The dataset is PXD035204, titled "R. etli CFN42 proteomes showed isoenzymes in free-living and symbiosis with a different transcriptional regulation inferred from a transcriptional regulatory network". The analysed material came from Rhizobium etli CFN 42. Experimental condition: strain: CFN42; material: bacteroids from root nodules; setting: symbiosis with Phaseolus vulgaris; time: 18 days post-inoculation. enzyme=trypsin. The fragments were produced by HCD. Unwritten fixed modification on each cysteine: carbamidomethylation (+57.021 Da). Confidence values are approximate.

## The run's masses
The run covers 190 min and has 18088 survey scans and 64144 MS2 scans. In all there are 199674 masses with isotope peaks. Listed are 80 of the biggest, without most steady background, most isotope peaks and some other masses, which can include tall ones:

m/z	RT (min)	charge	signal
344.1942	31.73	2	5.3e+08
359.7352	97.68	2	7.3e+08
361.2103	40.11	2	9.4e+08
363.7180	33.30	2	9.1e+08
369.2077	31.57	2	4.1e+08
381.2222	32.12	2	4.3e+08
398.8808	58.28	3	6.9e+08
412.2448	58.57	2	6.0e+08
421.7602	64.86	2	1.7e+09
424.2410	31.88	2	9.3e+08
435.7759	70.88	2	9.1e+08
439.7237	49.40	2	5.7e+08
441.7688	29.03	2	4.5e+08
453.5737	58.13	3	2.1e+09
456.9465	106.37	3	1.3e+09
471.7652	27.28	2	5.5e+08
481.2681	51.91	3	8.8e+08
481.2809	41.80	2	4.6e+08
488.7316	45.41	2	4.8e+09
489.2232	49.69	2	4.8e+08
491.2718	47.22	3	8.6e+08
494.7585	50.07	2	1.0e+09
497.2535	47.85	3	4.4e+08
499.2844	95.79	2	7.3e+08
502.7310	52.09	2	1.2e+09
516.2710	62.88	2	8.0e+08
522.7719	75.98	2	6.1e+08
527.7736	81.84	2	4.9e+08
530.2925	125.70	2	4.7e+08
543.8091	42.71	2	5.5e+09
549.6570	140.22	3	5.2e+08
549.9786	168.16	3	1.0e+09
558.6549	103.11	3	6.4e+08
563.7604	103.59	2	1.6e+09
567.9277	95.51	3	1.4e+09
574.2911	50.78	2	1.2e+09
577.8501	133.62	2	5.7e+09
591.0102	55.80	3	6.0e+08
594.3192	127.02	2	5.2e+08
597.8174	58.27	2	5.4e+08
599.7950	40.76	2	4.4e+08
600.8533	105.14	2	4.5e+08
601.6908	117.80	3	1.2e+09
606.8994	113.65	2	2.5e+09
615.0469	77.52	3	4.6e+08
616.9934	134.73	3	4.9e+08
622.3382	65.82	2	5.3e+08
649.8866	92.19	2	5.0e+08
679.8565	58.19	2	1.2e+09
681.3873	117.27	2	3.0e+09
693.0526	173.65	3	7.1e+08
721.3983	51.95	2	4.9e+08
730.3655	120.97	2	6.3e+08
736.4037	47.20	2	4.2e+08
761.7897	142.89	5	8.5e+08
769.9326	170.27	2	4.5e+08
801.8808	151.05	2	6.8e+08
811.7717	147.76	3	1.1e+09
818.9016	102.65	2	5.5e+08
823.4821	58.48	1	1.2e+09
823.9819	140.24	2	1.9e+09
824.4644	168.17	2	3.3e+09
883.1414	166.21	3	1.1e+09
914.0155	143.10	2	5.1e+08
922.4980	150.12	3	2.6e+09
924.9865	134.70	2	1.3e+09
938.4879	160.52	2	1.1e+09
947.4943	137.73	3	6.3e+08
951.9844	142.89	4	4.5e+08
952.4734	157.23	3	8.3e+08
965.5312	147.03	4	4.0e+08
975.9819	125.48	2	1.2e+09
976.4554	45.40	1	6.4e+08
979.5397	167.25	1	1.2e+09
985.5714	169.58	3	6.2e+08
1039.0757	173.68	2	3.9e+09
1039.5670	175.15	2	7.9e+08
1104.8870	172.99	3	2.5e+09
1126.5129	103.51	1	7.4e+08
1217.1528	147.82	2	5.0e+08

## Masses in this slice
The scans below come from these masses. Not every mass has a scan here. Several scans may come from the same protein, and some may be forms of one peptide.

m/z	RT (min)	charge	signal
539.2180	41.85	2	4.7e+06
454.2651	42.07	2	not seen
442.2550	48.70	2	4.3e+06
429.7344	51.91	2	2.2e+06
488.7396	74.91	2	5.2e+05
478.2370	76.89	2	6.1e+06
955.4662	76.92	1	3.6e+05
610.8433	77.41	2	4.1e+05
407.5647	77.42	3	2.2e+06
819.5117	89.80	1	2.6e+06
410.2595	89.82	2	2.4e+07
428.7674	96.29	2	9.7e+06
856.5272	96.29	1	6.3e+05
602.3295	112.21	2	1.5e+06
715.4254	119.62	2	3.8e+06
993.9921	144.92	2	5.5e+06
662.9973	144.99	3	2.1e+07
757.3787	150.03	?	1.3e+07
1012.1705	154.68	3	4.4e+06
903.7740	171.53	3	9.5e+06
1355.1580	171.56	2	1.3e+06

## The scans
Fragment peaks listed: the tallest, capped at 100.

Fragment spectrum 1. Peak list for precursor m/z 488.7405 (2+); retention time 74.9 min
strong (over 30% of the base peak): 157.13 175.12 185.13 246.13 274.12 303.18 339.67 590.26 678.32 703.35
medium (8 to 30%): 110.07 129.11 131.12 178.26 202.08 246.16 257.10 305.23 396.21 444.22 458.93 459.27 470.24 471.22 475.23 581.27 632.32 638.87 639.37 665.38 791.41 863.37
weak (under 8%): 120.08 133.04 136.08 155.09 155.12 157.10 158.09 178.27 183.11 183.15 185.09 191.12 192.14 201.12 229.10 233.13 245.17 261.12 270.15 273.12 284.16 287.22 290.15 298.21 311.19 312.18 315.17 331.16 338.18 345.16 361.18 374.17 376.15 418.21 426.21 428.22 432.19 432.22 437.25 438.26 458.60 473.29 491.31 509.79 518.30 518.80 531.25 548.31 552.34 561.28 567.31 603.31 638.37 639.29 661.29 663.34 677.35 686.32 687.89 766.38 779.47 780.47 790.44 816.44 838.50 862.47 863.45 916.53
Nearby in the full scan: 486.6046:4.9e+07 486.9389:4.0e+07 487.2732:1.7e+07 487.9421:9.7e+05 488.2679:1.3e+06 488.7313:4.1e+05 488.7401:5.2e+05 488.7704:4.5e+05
Top candidate: CLAAEWAR
Confidence in the match: leaning
Protein: Probable oxidoreductase protein, dehydrogenase/reductase SDR family (RHE_PE00144, Q2K0D6), if the peptide is right
Peak annotations:
133.04,a1
158.09,y1-NH3
175.12,y1
246.13,a2
246.16,y2
274.12,b2
345.16,b3
561.28,y4
632.32,y5
816.44,y7

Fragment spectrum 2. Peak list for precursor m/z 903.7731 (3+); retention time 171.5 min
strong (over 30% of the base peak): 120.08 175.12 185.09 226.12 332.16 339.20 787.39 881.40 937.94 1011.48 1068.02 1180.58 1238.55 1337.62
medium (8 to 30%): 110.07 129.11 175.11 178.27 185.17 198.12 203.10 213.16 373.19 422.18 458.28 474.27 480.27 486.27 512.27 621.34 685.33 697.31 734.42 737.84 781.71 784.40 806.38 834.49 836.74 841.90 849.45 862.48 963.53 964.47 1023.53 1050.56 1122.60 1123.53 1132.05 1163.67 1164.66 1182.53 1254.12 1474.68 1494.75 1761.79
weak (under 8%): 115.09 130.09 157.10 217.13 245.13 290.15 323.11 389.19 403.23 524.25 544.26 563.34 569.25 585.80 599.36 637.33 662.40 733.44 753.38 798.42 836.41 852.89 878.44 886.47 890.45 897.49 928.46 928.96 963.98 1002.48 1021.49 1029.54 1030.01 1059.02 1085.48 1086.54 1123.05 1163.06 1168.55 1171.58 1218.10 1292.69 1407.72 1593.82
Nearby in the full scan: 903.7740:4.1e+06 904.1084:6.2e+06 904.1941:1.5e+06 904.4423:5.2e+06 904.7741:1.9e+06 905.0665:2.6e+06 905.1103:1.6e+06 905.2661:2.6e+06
Top candidate: TTFPQIFIGTEHVGGCDDLFALDR
Confidence in the match: confident
Protein: Glutaredoxin (grxC, Q2K3S5)
Peak annotations:
110.07,imm. H
120.08,imm. F
157.10,internal VG
175.11,a2
175.12,y1
185.09,b2-H2O
198.12,internal PQ-CO
203.10,b2
217.13,internal FP-CO
226.12,internal PQ
245.13,internal FP
290.15,y2
332.16,b3-H2O
339.20,internal PQI
373.19,internal FPQ
403.23,y3
474.27,y4
486.27,internal FPQI
599.36,internal PQIFI
621.34,y5
734.42,y6
737.84,y13 2+
784.40,b15-H2O 2+
787.39,y21 3+
836.41,y22 3+
836.74,y22 3+ iso1
849.45,y7
852.89,y15 2+
881.40,y16 2+
937.94,y17 2+
964.47,y8
1002.48,y18-H2O 2+
1011.48,y18 2+
1059.02,y19-H2O 2+
1068.02,y19 2+
1123.05,y20-H2O 2+
1123.53,y20-NH3 2+
1132.05,y20 2+
1171.58,y21-H2O 2+
1180.58,y21 2+
1238.55,y11
1254.12,y22 2+
1337.62,y12
1474.68,y13
1761.79,y16
Likely co-fragmented peptide: VLVSDELSETAVQIFR (2+), giving b2 213.16, y4 563.34, y5 662.40, y6 733.44, y7 834.49, y8 963.53, y9 1050.56, y11 1292.69, y12 1407.72, y13 1494.75, y14 1593.82

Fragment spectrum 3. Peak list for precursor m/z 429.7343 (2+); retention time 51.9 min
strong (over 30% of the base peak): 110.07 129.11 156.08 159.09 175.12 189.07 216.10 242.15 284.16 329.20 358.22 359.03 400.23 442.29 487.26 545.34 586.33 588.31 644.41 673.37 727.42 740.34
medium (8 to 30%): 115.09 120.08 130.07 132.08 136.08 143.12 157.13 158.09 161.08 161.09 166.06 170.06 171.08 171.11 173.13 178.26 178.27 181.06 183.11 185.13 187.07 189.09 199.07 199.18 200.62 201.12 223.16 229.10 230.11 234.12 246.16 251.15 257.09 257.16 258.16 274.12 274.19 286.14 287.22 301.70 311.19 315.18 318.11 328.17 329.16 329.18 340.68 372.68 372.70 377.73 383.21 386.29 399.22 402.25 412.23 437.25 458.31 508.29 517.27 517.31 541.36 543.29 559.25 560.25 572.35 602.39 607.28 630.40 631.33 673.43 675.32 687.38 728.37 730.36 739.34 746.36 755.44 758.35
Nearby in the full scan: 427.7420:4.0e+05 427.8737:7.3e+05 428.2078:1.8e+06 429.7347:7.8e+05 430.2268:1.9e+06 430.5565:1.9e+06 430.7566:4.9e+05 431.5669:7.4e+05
Top candidate: MGEPRLR
Confidence in the match: tentative
Protein: Zn-dependent alcohol dehydrogenase GroES-like protein (NXC12_PE00180, A0AAN1BM86), if the peptide is right
Peak annotations:
158.09,y1-NH3
161.08,a2
175.12,y1
189.07,b2
286.14,b5 2+
318.11,b3
541.36,y4
727.42,y6

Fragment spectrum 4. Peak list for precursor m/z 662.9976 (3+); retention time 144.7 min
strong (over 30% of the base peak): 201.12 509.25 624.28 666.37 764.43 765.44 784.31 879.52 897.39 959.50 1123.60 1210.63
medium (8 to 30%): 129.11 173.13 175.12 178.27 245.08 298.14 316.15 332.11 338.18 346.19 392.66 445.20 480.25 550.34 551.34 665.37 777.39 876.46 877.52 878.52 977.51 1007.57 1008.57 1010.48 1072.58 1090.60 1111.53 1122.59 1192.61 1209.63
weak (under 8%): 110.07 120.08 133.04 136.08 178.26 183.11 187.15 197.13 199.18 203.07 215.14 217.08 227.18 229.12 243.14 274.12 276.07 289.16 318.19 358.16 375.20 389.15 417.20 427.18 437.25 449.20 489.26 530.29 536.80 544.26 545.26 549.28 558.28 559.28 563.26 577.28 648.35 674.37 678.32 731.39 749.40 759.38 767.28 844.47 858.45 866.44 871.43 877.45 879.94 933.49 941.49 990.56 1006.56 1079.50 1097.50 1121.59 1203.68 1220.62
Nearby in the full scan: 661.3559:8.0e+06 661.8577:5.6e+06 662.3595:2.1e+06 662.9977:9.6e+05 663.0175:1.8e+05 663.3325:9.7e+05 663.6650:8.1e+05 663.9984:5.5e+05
Top candidate: DLGPGHTVVTILCDYGNR
Confidence in the match: confident
Protein: Cysteine synthase protein (cysK2, Q2K9B6)
Peak annotations:
110.07,imm. H
133.04,imm. C(cam)
136.08,imm. Y
175.12,y1
201.12,a2
229.12,b2
289.16,y2
338.18,internal HTV
346.19,y3
389.15,internal LCD
392.66,y6 2+
437.25,internal HTVV
449.20,y7 2+
480.25,b10-H2O 2+
489.26,b10 2+
509.25,y4
536.80,b11-H2O 2+
549.28,a6
577.28,b6
624.28,y5
678.32,b7
749.40,a8
759.38,b8-H2O
767.28,y6-NH3
777.39,b8
784.31,y6
858.45,b9-H2O
871.43,y16-NH3 2+
876.46,b9
879.94,y16 2+
897.39,y7
959.50,b10-H2O
977.51,b10
1010.48,y8
1072.58,b11-H2O
1090.60,b11
1111.53,y9
1203.68,b12

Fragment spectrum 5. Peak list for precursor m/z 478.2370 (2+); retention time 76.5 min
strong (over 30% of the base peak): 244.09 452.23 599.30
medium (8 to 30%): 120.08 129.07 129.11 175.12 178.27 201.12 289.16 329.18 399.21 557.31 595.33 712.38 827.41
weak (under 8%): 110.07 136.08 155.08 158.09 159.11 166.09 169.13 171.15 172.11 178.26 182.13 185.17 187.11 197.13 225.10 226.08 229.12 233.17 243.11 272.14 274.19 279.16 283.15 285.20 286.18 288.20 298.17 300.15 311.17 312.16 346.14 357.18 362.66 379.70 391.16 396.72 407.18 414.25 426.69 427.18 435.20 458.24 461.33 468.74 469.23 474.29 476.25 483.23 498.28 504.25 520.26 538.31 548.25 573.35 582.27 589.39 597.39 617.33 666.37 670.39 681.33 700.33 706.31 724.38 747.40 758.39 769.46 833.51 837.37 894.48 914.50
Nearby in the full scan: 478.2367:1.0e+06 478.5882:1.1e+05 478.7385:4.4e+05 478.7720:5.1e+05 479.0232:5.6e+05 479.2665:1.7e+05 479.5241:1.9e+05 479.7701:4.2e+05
Top candidate: GADIFYGGR
Confidence in the match: confident
Protein: Glutathione S-transferase protein (gstch3, Q2KC00)
Peak annotations:
120.08,imm. F
129.07,b2
136.08,imm. Y
158.09,y1-NH3
175.12,y1
201.12,internal DI-CO
226.08,b3-H2O
229.12,internal DI
244.09,b3
272.14,y3-NH3
289.16,y3
300.15,y5 2+
329.18,a4
357.18,b4
435.20,y4-NH3
452.23,y4
469.23,prec-H2O 2+
476.25,a5
504.25,b5
582.27,y5-NH3
599.30,y5
712.38,y6
827.41,y7

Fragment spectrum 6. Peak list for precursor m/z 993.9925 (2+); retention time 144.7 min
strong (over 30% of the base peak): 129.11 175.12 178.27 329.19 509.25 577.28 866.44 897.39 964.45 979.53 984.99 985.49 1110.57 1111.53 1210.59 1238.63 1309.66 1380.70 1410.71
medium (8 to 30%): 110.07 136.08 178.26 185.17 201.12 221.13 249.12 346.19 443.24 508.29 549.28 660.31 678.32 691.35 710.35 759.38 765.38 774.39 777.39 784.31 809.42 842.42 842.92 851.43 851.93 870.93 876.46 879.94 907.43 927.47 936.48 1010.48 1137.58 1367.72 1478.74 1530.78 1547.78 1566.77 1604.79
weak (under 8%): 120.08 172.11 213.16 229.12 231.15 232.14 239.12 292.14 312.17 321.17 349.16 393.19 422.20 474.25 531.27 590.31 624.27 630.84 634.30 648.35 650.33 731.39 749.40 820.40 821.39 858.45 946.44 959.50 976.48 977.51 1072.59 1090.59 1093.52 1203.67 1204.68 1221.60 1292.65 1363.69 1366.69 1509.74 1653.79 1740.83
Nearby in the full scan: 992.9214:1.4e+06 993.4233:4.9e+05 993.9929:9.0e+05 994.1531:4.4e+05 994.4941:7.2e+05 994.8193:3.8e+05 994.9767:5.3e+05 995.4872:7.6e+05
Same neutral mass as scan 4, in a different charge state and at about the same time. Shared peaks include scan 4's y3, y4, y5, y6, y7, y8, y9 and y16 2+.
Top candidate: DLGPGHTVVTILCDYGNR
Confidence in the match: confident
Protein: Cysteine synthase protein (cysK2, Q2K9B6)
Peak annotations:
110.07,imm. H
136.08,imm. Y
175.12,y1
201.12,a2
229.12,b2
239.12,internal HT
292.14,internal PGH
346.19,y3
349.16,internal GPGH
393.19,internal PGHT
422.20,b5-H2O
509.25,y4
549.28,a6
577.28,b6
624.27,y5
650.33,a7
660.31,b7-H2O
678.32,b7
749.40,a8
759.38,b8-H2O
765.38,y13-H2O 2+
774.39,y13 2+
777.39,b8
784.31,y6
842.42,y15-H2O 2+
842.92,y15-H2O 2+ iso1
851.43,y15 2+
851.93,y15 2+ iso1
858.45,b9-H2O
870.93,y16-H2O 2+
876.46,b9
879.94,y16 2+
897.39,y7
927.47,y17-H2O 2+
936.48,y17 2+
959.50,b10-H2O
977.51,b10
984.99,prec-H2O 2+
985.49,prec-NH3 2+
1010.48,y8
1072.59,b11-H2O
1090.59,b11
1093.52,y9-H2O
1111.53,y9
1203.67,b12
1204.68,b12 iso1
1210.59,y10
1292.65,y11-NH3
1309.66,y11
1410.71,y12
1478.74,b14
1547.78,y13
1604.79,y14

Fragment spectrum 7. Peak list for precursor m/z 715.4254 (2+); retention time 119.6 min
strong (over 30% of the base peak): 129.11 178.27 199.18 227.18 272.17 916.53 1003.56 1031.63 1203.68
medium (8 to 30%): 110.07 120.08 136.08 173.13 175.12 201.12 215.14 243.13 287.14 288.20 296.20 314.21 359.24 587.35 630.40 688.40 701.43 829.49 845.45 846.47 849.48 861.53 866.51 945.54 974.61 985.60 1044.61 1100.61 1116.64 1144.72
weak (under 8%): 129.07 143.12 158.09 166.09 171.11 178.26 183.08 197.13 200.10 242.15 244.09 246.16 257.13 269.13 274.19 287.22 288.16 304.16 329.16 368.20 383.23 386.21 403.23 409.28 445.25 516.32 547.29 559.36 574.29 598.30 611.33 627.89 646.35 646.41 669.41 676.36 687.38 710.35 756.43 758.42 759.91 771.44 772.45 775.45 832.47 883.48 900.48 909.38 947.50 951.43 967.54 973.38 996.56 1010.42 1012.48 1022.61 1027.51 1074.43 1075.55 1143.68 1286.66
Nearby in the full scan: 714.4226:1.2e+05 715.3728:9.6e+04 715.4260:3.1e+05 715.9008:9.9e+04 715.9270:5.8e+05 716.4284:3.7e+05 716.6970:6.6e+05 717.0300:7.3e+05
Top candidate: IISISSQAATVALR
Confidence in the match: confident
Protein: Probable oxidoreductase protein, dehydrogenase/reductase SDR family (RHE_PE00144, Q2K0D6)
Peak annotations:
143.12,internal VA-CO
158.09,y1-NH3
171.11,internal VA
173.13,internal IS-CO
175.12,y1
199.18,a2
200.10,internal QA
201.12,internal IS
227.18,b2
269.13,internal SQA-H2O
287.14,internal SQA
288.16,internal SIS
288.20,y2
296.20,b3-H2O
314.21,b3
359.24,y3
409.28,b4-H2O
559.36,y5
630.40,y6
701.43,y7
829.49,y8
916.53,y9
1003.56,y10
1116.64,y11
1203.68,y12

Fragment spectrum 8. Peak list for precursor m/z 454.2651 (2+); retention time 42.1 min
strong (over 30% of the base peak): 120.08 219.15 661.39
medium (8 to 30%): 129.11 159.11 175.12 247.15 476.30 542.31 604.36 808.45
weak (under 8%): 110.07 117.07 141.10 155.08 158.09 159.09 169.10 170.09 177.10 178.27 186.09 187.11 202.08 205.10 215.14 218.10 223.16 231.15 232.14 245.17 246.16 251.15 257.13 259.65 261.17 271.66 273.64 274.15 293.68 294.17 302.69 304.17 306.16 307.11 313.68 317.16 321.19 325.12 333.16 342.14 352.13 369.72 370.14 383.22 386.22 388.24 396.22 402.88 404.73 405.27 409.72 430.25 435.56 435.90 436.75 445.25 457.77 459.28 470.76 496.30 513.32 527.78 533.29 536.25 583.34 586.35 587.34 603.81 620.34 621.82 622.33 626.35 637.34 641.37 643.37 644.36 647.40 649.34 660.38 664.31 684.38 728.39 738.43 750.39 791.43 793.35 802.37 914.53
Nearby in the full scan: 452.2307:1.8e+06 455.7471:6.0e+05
Top candidate: FVGKLGMR
Confidence in the match: tentative
Not ruled out: VFGKLGMR (doubtful)
These differ by one swap of neighbours.
Protein: Bcr/CflA family efflux transporter (RHE_CH02305, Q2K7V1), if the peptide is right
Peak annotations under the best match:
120.08,imm. F
158.09,y1-NH3
175.12,y1
219.15,a2
247.15,b2
294.17,y5-NH3 2+
302.69,y5 2+
304.17,b3
306.16,y2
430.25,internal KLGM
587.34,y5-NH3
604.36,y5
644.36,y6-NH3
661.39,y6

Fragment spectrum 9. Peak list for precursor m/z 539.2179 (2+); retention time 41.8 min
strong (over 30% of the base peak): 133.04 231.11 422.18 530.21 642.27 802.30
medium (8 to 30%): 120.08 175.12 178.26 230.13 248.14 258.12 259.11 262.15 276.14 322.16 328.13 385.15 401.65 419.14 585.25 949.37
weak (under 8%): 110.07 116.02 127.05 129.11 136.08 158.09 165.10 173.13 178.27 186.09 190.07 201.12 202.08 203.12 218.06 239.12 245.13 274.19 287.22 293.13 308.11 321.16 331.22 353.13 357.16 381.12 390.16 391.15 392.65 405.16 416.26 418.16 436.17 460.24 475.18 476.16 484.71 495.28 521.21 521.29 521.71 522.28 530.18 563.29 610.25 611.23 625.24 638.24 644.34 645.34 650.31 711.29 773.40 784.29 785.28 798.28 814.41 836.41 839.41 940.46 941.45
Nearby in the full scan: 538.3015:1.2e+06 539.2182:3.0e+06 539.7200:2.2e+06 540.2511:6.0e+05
Top candidate: QFCGYCSR
Confidence in the match: confident
Protein: Glutaredoxin (grxC, Q2K3S5)
Peak annotations:
120.08,imm. F
133.04,imm. C(cam)
136.08,imm. Y
158.09,y1-NH3
175.12,y1
190.07,internal CG-CO
218.06,internal CG
245.13,y2-NH3
248.14,a2
258.12,b2-H2O
259.11,b2-NH3
262.15,y2
276.14,b2
293.13,y4 2+
308.11,internal FC
381.12,internal CGY
392.65,y6-H2O 2+
401.65,y6 2+
405.16,y3-NH3
418.16,b3-H2O
419.14,b3-NH3
422.18,y3
436.17,b3
476.16,b4-NH3
530.21,prec-H2O 2+
585.25,y4
625.24,y5-NH3
638.24,b5-H2O
642.27,y5
784.29,y6-H2O
785.28,y6-NH3
798.28,b6-H2O
802.30,y6
949.37,y7

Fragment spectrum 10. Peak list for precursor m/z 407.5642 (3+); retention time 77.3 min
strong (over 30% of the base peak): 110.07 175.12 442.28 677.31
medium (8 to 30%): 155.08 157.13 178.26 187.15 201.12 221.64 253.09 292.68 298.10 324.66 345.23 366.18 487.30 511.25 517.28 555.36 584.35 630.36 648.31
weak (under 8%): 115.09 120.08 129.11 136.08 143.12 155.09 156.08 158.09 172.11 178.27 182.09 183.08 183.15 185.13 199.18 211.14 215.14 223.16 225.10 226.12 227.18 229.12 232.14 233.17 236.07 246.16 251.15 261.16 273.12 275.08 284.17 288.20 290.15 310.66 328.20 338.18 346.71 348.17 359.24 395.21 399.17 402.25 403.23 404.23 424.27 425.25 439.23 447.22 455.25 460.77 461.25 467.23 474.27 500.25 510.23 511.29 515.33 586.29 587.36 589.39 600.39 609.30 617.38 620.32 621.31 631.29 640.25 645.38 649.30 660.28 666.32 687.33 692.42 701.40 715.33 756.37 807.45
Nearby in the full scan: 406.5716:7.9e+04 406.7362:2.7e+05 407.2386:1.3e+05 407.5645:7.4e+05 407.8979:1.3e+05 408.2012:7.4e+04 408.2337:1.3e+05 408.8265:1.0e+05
Top candidate: QATLDHIPLGR
Confidence in the match: confident
Protein: Probable oxidoreductase protein, dehydrogenase/reductase SDR family (RHE_PE00144, Q2K0D6)
Peak annotations:
110.07,imm. H
158.09,y1-NH3
172.11,a2
175.12,y1
182.09,b2-H2O
183.08,b2-NH3
183.15,internal IP-CO
187.15,internal TL-CO
201.12,internal LD-CO
211.14,internal IP
215.14,internal TL
221.64,y4 2+
223.16,internal HI-CO
225.10,internal DH-CO
229.12,internal LD
232.14,y2
251.15,internal HI
253.09,internal DH
324.66,b6-H2O 2+
328.20,y3-NH3
345.23,y3
346.71,y6 2+
366.18,internal LDH
404.23,y7 2+
424.27,y4-H2O
425.25,y4-NH3
442.28,y4
460.77,y8 2+
467.23,internal TLDH
511.25,b5-H2O
511.29,y9 2+
555.36,y5
648.31,b6-H2O
649.30,b6-NH3
666.32,b6
692.42,y6
807.45,y7

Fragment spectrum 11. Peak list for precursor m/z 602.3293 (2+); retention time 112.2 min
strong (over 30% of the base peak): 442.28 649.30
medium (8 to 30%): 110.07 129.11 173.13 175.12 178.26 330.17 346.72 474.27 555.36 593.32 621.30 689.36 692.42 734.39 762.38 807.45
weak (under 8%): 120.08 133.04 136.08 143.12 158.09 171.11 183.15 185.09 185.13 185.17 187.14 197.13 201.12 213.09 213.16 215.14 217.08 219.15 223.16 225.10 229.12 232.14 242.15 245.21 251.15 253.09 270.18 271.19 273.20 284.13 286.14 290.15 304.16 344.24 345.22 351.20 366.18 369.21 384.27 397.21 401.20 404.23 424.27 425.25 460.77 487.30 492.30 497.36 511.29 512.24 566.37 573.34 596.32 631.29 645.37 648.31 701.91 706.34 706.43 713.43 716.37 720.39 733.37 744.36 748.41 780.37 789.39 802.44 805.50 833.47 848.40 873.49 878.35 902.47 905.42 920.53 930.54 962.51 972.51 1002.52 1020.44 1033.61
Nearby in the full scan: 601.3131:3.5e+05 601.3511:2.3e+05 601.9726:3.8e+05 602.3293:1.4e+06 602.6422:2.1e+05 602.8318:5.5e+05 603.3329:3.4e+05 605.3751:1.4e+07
Relative to scan 10, the neutral mass is about 17.03 Da lighter. The peaks in common include scan 10's y4, y5, y6, y6 2+, y7, y7 2+, y8 2+ and y9 2+. Moved by the same mass: that scan's b6 to 649.30.
Top candidate: (-17.03)-QATLDHIPLGR
Confidence in the match: confident
Protein: Probable oxidoreductase protein, dehydrogenase/reductase SDR family (RHE_PE00144, Q2K0D6)
Peak annotations:
110.07,imm. H
143.12,internal LG-CO
158.09,y1-NH3
171.11,internal LG
175.12,y1
187.14,internal TL-CO
197.13,internal TL-H2O
201.12,internal LD-CO
215.14,internal TL
223.16,internal HI-CO
225.10,internal DH-CO
229.12,internal LD
232.14,y2
251.15,internal HI
253.09,internal DH
284.13,b3
330.17,internal TLD
345.22,y3
346.72,y6 2+
366.18,internal LDH
369.21,a4
397.21,b4
401.20,internal ATLD
404.23,y7 2+
424.27,y4-H2O
425.25,y4-NH3
442.28,y4
460.77,y8 2+
511.29,y9 2+
512.24,b5
555.36,y5
593.32,prec-H2O 2+
621.30,a6
631.29,b6-H2O
649.30,b6
692.42,y6
734.39,a7
744.36,b7-H2O
762.38,b7
807.45,y7
920.53,y8
972.51,b9

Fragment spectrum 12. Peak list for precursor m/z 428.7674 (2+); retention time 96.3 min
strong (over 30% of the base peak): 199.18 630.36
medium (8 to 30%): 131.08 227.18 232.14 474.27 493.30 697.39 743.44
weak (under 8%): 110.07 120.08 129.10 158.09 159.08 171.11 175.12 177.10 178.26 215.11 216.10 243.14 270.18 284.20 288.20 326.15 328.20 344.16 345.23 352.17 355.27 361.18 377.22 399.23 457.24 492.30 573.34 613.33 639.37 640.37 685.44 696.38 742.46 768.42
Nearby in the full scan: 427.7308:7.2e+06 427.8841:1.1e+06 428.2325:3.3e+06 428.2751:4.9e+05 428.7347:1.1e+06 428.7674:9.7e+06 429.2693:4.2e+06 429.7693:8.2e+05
Top candidate: LLGVLEGR
Confidence in the match: confident
Protein: Glutathione S-transferase protein (gstch3, Q2KC00)
Peak annotations:
158.09,y1-NH3
171.11,internal LG
175.12,y1
199.18,a2
215.11,y2-NH3
227.18,b2
232.14,y2
243.14,internal LE
270.18,internal LGV
284.20,b3
344.16,y3-NH3
361.18,y3
399.23,internal GVLE
457.24,y4-NH3
474.27,y4
573.34,y5
613.33,y6-NH3
630.36,y6
743.44,y7

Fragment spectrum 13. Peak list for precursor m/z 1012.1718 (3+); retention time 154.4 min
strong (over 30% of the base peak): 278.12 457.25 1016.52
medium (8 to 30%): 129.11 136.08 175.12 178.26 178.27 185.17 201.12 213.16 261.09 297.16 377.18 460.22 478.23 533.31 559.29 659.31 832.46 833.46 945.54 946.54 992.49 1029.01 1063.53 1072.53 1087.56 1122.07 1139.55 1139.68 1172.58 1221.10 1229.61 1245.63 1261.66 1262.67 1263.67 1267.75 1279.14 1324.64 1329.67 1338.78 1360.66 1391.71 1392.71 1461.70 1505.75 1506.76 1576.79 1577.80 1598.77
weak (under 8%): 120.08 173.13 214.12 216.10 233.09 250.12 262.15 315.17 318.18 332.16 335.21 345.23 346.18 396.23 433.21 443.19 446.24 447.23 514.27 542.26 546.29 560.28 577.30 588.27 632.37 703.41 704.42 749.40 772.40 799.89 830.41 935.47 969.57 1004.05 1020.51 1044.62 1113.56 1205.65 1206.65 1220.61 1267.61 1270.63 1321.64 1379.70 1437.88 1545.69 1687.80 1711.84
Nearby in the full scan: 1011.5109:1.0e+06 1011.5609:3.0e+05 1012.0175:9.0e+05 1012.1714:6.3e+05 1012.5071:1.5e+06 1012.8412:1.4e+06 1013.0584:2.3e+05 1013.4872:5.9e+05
Top candidate: YNVTVNTVSPTFIHTDGTAPFLSDPANR
Confidence in the match: confident
Protein: Probable oxidoreductase protein, dehydrogenase/reductase SDR family (RHE_PE00144, Q2K0D6)
Peak annotations:
120.08,imm. F
136.08,imm. Y
173.13,internal VT-CO
175.12,y1
201.12,internal VT
214.12,internal NV
216.10,internal NT
250.12,a2
261.09,b2-NH3
278.12,b2
297.16,internal NVT-H2O
315.17,internal NVT
346.18,internal PTF
377.18,b3
433.21,internal SPTF
457.25,y4
460.22,b4-H2O
478.23,b4
559.29,b5-H2O
560.28,b5-NH3
577.30,b5
659.31,y6
772.40,y7
799.89,y15 2+
1016.52,y9
1020.51,y19-NH3 2+
1029.01,y19 2+
1063.53,y20-H2O 2+
1072.53,y20 2+
1087.56,y10
1113.56,y21-NH3 2+
1122.07,y21 2+
1172.58,y22 2+
1220.61,y23-H2O 2+
1221.10,y23-NH3 2+
1229.61,y23 2+
1245.63,y12
1270.63,y24-NH3 2+
1279.14,y24 2+
1329.67,y25 2+
1360.66,y13
1461.70,y14
1598.77,y15
1711.84,y16
Likely co-fragmented peptide: FGLQANEGCVIEAVGTISR (2+), giving y2 262.15, b3 318.18, b4 446.24, y5 533.31, y6 632.37, y7 703.41, y8 832.46, y9 945.54, y12 1261.66

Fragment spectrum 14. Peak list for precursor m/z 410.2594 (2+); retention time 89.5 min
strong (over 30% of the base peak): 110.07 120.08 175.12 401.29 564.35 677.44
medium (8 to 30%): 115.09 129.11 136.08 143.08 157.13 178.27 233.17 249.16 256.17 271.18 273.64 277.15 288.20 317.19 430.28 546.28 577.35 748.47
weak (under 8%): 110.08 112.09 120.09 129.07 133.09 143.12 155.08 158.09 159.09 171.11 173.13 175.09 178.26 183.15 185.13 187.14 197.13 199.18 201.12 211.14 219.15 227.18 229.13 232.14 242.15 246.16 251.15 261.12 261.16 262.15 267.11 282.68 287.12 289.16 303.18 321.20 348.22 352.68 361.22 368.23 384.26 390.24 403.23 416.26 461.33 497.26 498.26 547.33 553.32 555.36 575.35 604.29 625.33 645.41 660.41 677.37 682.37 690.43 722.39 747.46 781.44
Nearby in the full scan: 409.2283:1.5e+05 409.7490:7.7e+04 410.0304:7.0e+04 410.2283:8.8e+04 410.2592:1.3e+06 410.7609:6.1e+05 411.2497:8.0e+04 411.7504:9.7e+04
Top candidate: AALYIIR
Confidence in the match: confident
Protein: Cysteine synthase protein (cysK2, Q2K9B6)
Peak annotations:
112.09,imm. R-NH3
115.09,a2
136.08,imm. Y
143.08,b2
157.13,internal AL-CO
158.09,y1-NH3
175.12,y1
185.13,internal AL
199.18,internal II-CO
227.18,internal II
249.16,internal LY-CO
256.17,b3
271.18,y2-NH3
277.15,internal LY
282.68,y4 2+
288.20,y2
384.26,y3-NH3
390.24,internal LYI
401.29,y3
547.33,y4-NH3
564.35,y4
660.41,y5-NH3
677.44,y5
748.47,y6

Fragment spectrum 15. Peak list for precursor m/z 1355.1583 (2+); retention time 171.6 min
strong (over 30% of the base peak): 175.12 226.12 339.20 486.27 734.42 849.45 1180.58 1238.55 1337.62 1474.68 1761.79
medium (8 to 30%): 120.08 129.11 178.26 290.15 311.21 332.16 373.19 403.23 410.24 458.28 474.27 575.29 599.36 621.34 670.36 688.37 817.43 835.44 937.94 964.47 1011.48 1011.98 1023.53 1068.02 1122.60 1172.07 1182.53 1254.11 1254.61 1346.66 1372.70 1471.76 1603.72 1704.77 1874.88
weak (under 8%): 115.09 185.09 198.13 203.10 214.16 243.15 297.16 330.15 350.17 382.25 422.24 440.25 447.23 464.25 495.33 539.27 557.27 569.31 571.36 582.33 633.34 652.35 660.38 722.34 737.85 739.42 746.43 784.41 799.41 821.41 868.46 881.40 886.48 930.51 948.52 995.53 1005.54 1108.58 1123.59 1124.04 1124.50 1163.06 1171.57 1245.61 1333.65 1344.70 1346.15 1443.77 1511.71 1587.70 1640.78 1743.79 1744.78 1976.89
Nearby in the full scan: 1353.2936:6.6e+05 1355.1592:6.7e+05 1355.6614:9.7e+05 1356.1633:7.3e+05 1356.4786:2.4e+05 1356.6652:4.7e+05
Same neutral mass as scan 2, at another charge and at about the same time. The peaks in common include scan 2's y13 2+, y16, y16 2+, y17 2+, y18 2+, y19 2+, y21 2+ and y22 2+.
Top candidate: TTFPQIFIGTEHVGGCDDLFALDR
Confidence in the match: confident
Protein: Glutaredoxin (grxC, Q2K3S5)
Peak annotations:
120.08,imm. F
175.12,y1
185.09,b2-H2O
198.13,internal PQ-CO
203.10,b2
226.12,internal PQ
290.15,y2
332.16,b3-H2O
339.20,internal PQI
350.17,b3
373.19,internal FPQ
403.23,y3
447.23,b4
474.27,y4
486.27,internal FPQI
557.27,b5-H2O
575.29,b5
599.36,internal PQIFI
621.34,y5
660.38,a6
670.36,b6-H2O
688.37,b6
734.42,y6
737.85,y13 2+
784.41,b15-H2O 2+
817.43,b7-H2O
835.44,b7
849.45,y7
881.40,y16 2+
930.51,b8-H2O
937.94,y17 2+
948.52,b8
964.47,y8
1005.54,b9
1011.48,y18 2+
1011.98,y18 2+ iso1
1068.02,y19 2+
1124.50,y9
1171.57,y21-H2O 2+
1172.07,y21-NH3 2+
1180.58,y21 2+
1238.55,y11
1245.61,y22-NH3 2+
1254.11,y22 2+
1254.61,y22 2+ iso1
1337.62,y12
1344.70,a12
1346.15,prec-H2O 2+
1346.66,prec-NH3 2+
1372.70,b12
1443.77,a13
1471.76,b13
1474.68,y13
1603.72,y14
1704.77,y15
1743.79,y16-H2O
1744.78,y16-H2O iso1
1761.79,y16
1874.88,y17

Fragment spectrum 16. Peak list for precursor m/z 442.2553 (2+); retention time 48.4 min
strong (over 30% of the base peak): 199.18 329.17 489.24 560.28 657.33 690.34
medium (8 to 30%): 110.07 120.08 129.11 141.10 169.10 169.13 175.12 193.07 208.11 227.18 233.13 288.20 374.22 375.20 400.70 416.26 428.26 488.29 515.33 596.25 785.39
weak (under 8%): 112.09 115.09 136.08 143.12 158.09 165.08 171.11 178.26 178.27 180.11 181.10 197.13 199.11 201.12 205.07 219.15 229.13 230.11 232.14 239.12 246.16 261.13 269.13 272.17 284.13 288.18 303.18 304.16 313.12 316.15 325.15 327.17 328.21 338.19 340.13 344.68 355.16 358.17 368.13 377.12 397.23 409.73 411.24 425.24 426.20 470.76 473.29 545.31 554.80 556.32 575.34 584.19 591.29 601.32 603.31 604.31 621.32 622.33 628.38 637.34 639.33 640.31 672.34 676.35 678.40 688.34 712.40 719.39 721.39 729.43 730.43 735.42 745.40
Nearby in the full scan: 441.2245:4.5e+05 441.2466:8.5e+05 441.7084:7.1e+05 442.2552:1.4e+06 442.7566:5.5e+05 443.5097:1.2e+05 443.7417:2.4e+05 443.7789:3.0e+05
Top candidate: LIPADAAGR
Confidence in the match: confident
Protein: Glutathione S-transferase protein (gstch3, Q2KC00)
Peak annotations:
112.09,imm. R-NH3
141.10,internal PA-CO
158.09,y1-NH3
169.10,internal PA
175.12,y1
199.18,a2
227.18,b2
232.14,y2
284.13,internal PAD
303.18,y3
329.17,y7 2+
355.16,internal PADA
374.22,y4
426.20,internal PADAA
489.24,y5
560.28,y6
640.31,y7-NH3
657.33,y7

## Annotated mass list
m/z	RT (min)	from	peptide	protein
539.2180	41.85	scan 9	QFCGYCSR	grxC
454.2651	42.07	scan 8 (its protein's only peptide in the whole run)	FVGKLGMR (uncertain)	Bcr/CflA family efflux transporter (Q2K7V1), if the peptide is right (rests on one peptide)
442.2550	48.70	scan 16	LIPADAAGR	gstch3
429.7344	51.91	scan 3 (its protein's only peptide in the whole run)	MGEPRLR (only a guess)	Zn-dependent alcohol dehydrogenase GroES-like protein (A0AAN1BM86), if the peptide is right (rests on one peptide)
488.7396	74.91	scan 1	CLAAEWAR (uncertain)	Probable oxidoreductase protein, dehydrogenase/reductase SDR family (Q2K0D6), if the peptide is right
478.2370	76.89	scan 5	GADIFYGGR	gstch3
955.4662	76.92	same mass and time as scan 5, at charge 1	GADIFYGGR	gstch3
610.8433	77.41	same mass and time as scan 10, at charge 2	QATLDHIPLGR	Probable oxidoreductase protein, dehydrogenase/reductase SDR family (Q2K0D6)
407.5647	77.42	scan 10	QATLDHIPLGR	Probable oxidoreductase protein, dehydrogenase/reductase SDR family (Q2K0D6)
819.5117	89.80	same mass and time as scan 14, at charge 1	AALYIIR	cysK2
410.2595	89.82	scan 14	AALYIIR	cysK2
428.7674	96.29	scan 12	LLGVLEGR	gstch3
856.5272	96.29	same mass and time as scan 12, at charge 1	LLGVLEGR	gstch3
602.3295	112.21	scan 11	(-17.03)-QATLDHIPLGR	Probable oxidoreductase protein, dehydrogenase/reductase SDR family (Q2K0D6)
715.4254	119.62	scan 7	IISISSQAATVALR	Probable oxidoreductase protein, dehydrogenase/reductase SDR family (Q2K0D6)
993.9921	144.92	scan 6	DLGPGHTVVTILCDYGNR	cysK2
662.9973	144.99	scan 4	DLGPGHTVVTILCDYGNR	cysK2
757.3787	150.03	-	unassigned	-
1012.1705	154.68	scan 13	YNVTVNTVSPTFIHTDGTAPFLSDPANR	Probable oxidoreductase protein, dehydrogenase/reductase SDR family (Q2K0D6)
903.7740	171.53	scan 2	TTFPQIFIGTEHVGGCDDLFALDR	grxC
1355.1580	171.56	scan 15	TTFPQIFIGTEHVGGCDDLFALDR	grxC

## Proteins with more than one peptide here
- Scans 2, 9 and 15: 2 peptides of Glutaredoxin (grxC, Q2K3S5). These scans cover residues 30-37 and 72-95 of its 105 residues.
- Scans 4, 6 and 14: 2 peptides of Cysteine synthase protein (cysK2, Q2K9B6). These scans cover residues 47-53 and 293-310 of its 345 residues.
- Scans 5, 12 and 16: 3 peptides of Glutathione S-transferase protein (gstch3, Q2KC00). These scans cover residues 104-112, 161-168 and 193-201 of its 236 residues.
- Scans 7, 10, 11 and 13: 3 peptides of Probable oxidoreductase protein, dehydrogenase/reductase SDR family (RHE_PE00144, Q2K0D6). These scans cover residues 143-156 and 182-220 of its 256 residues. Scan 1 may belong here too.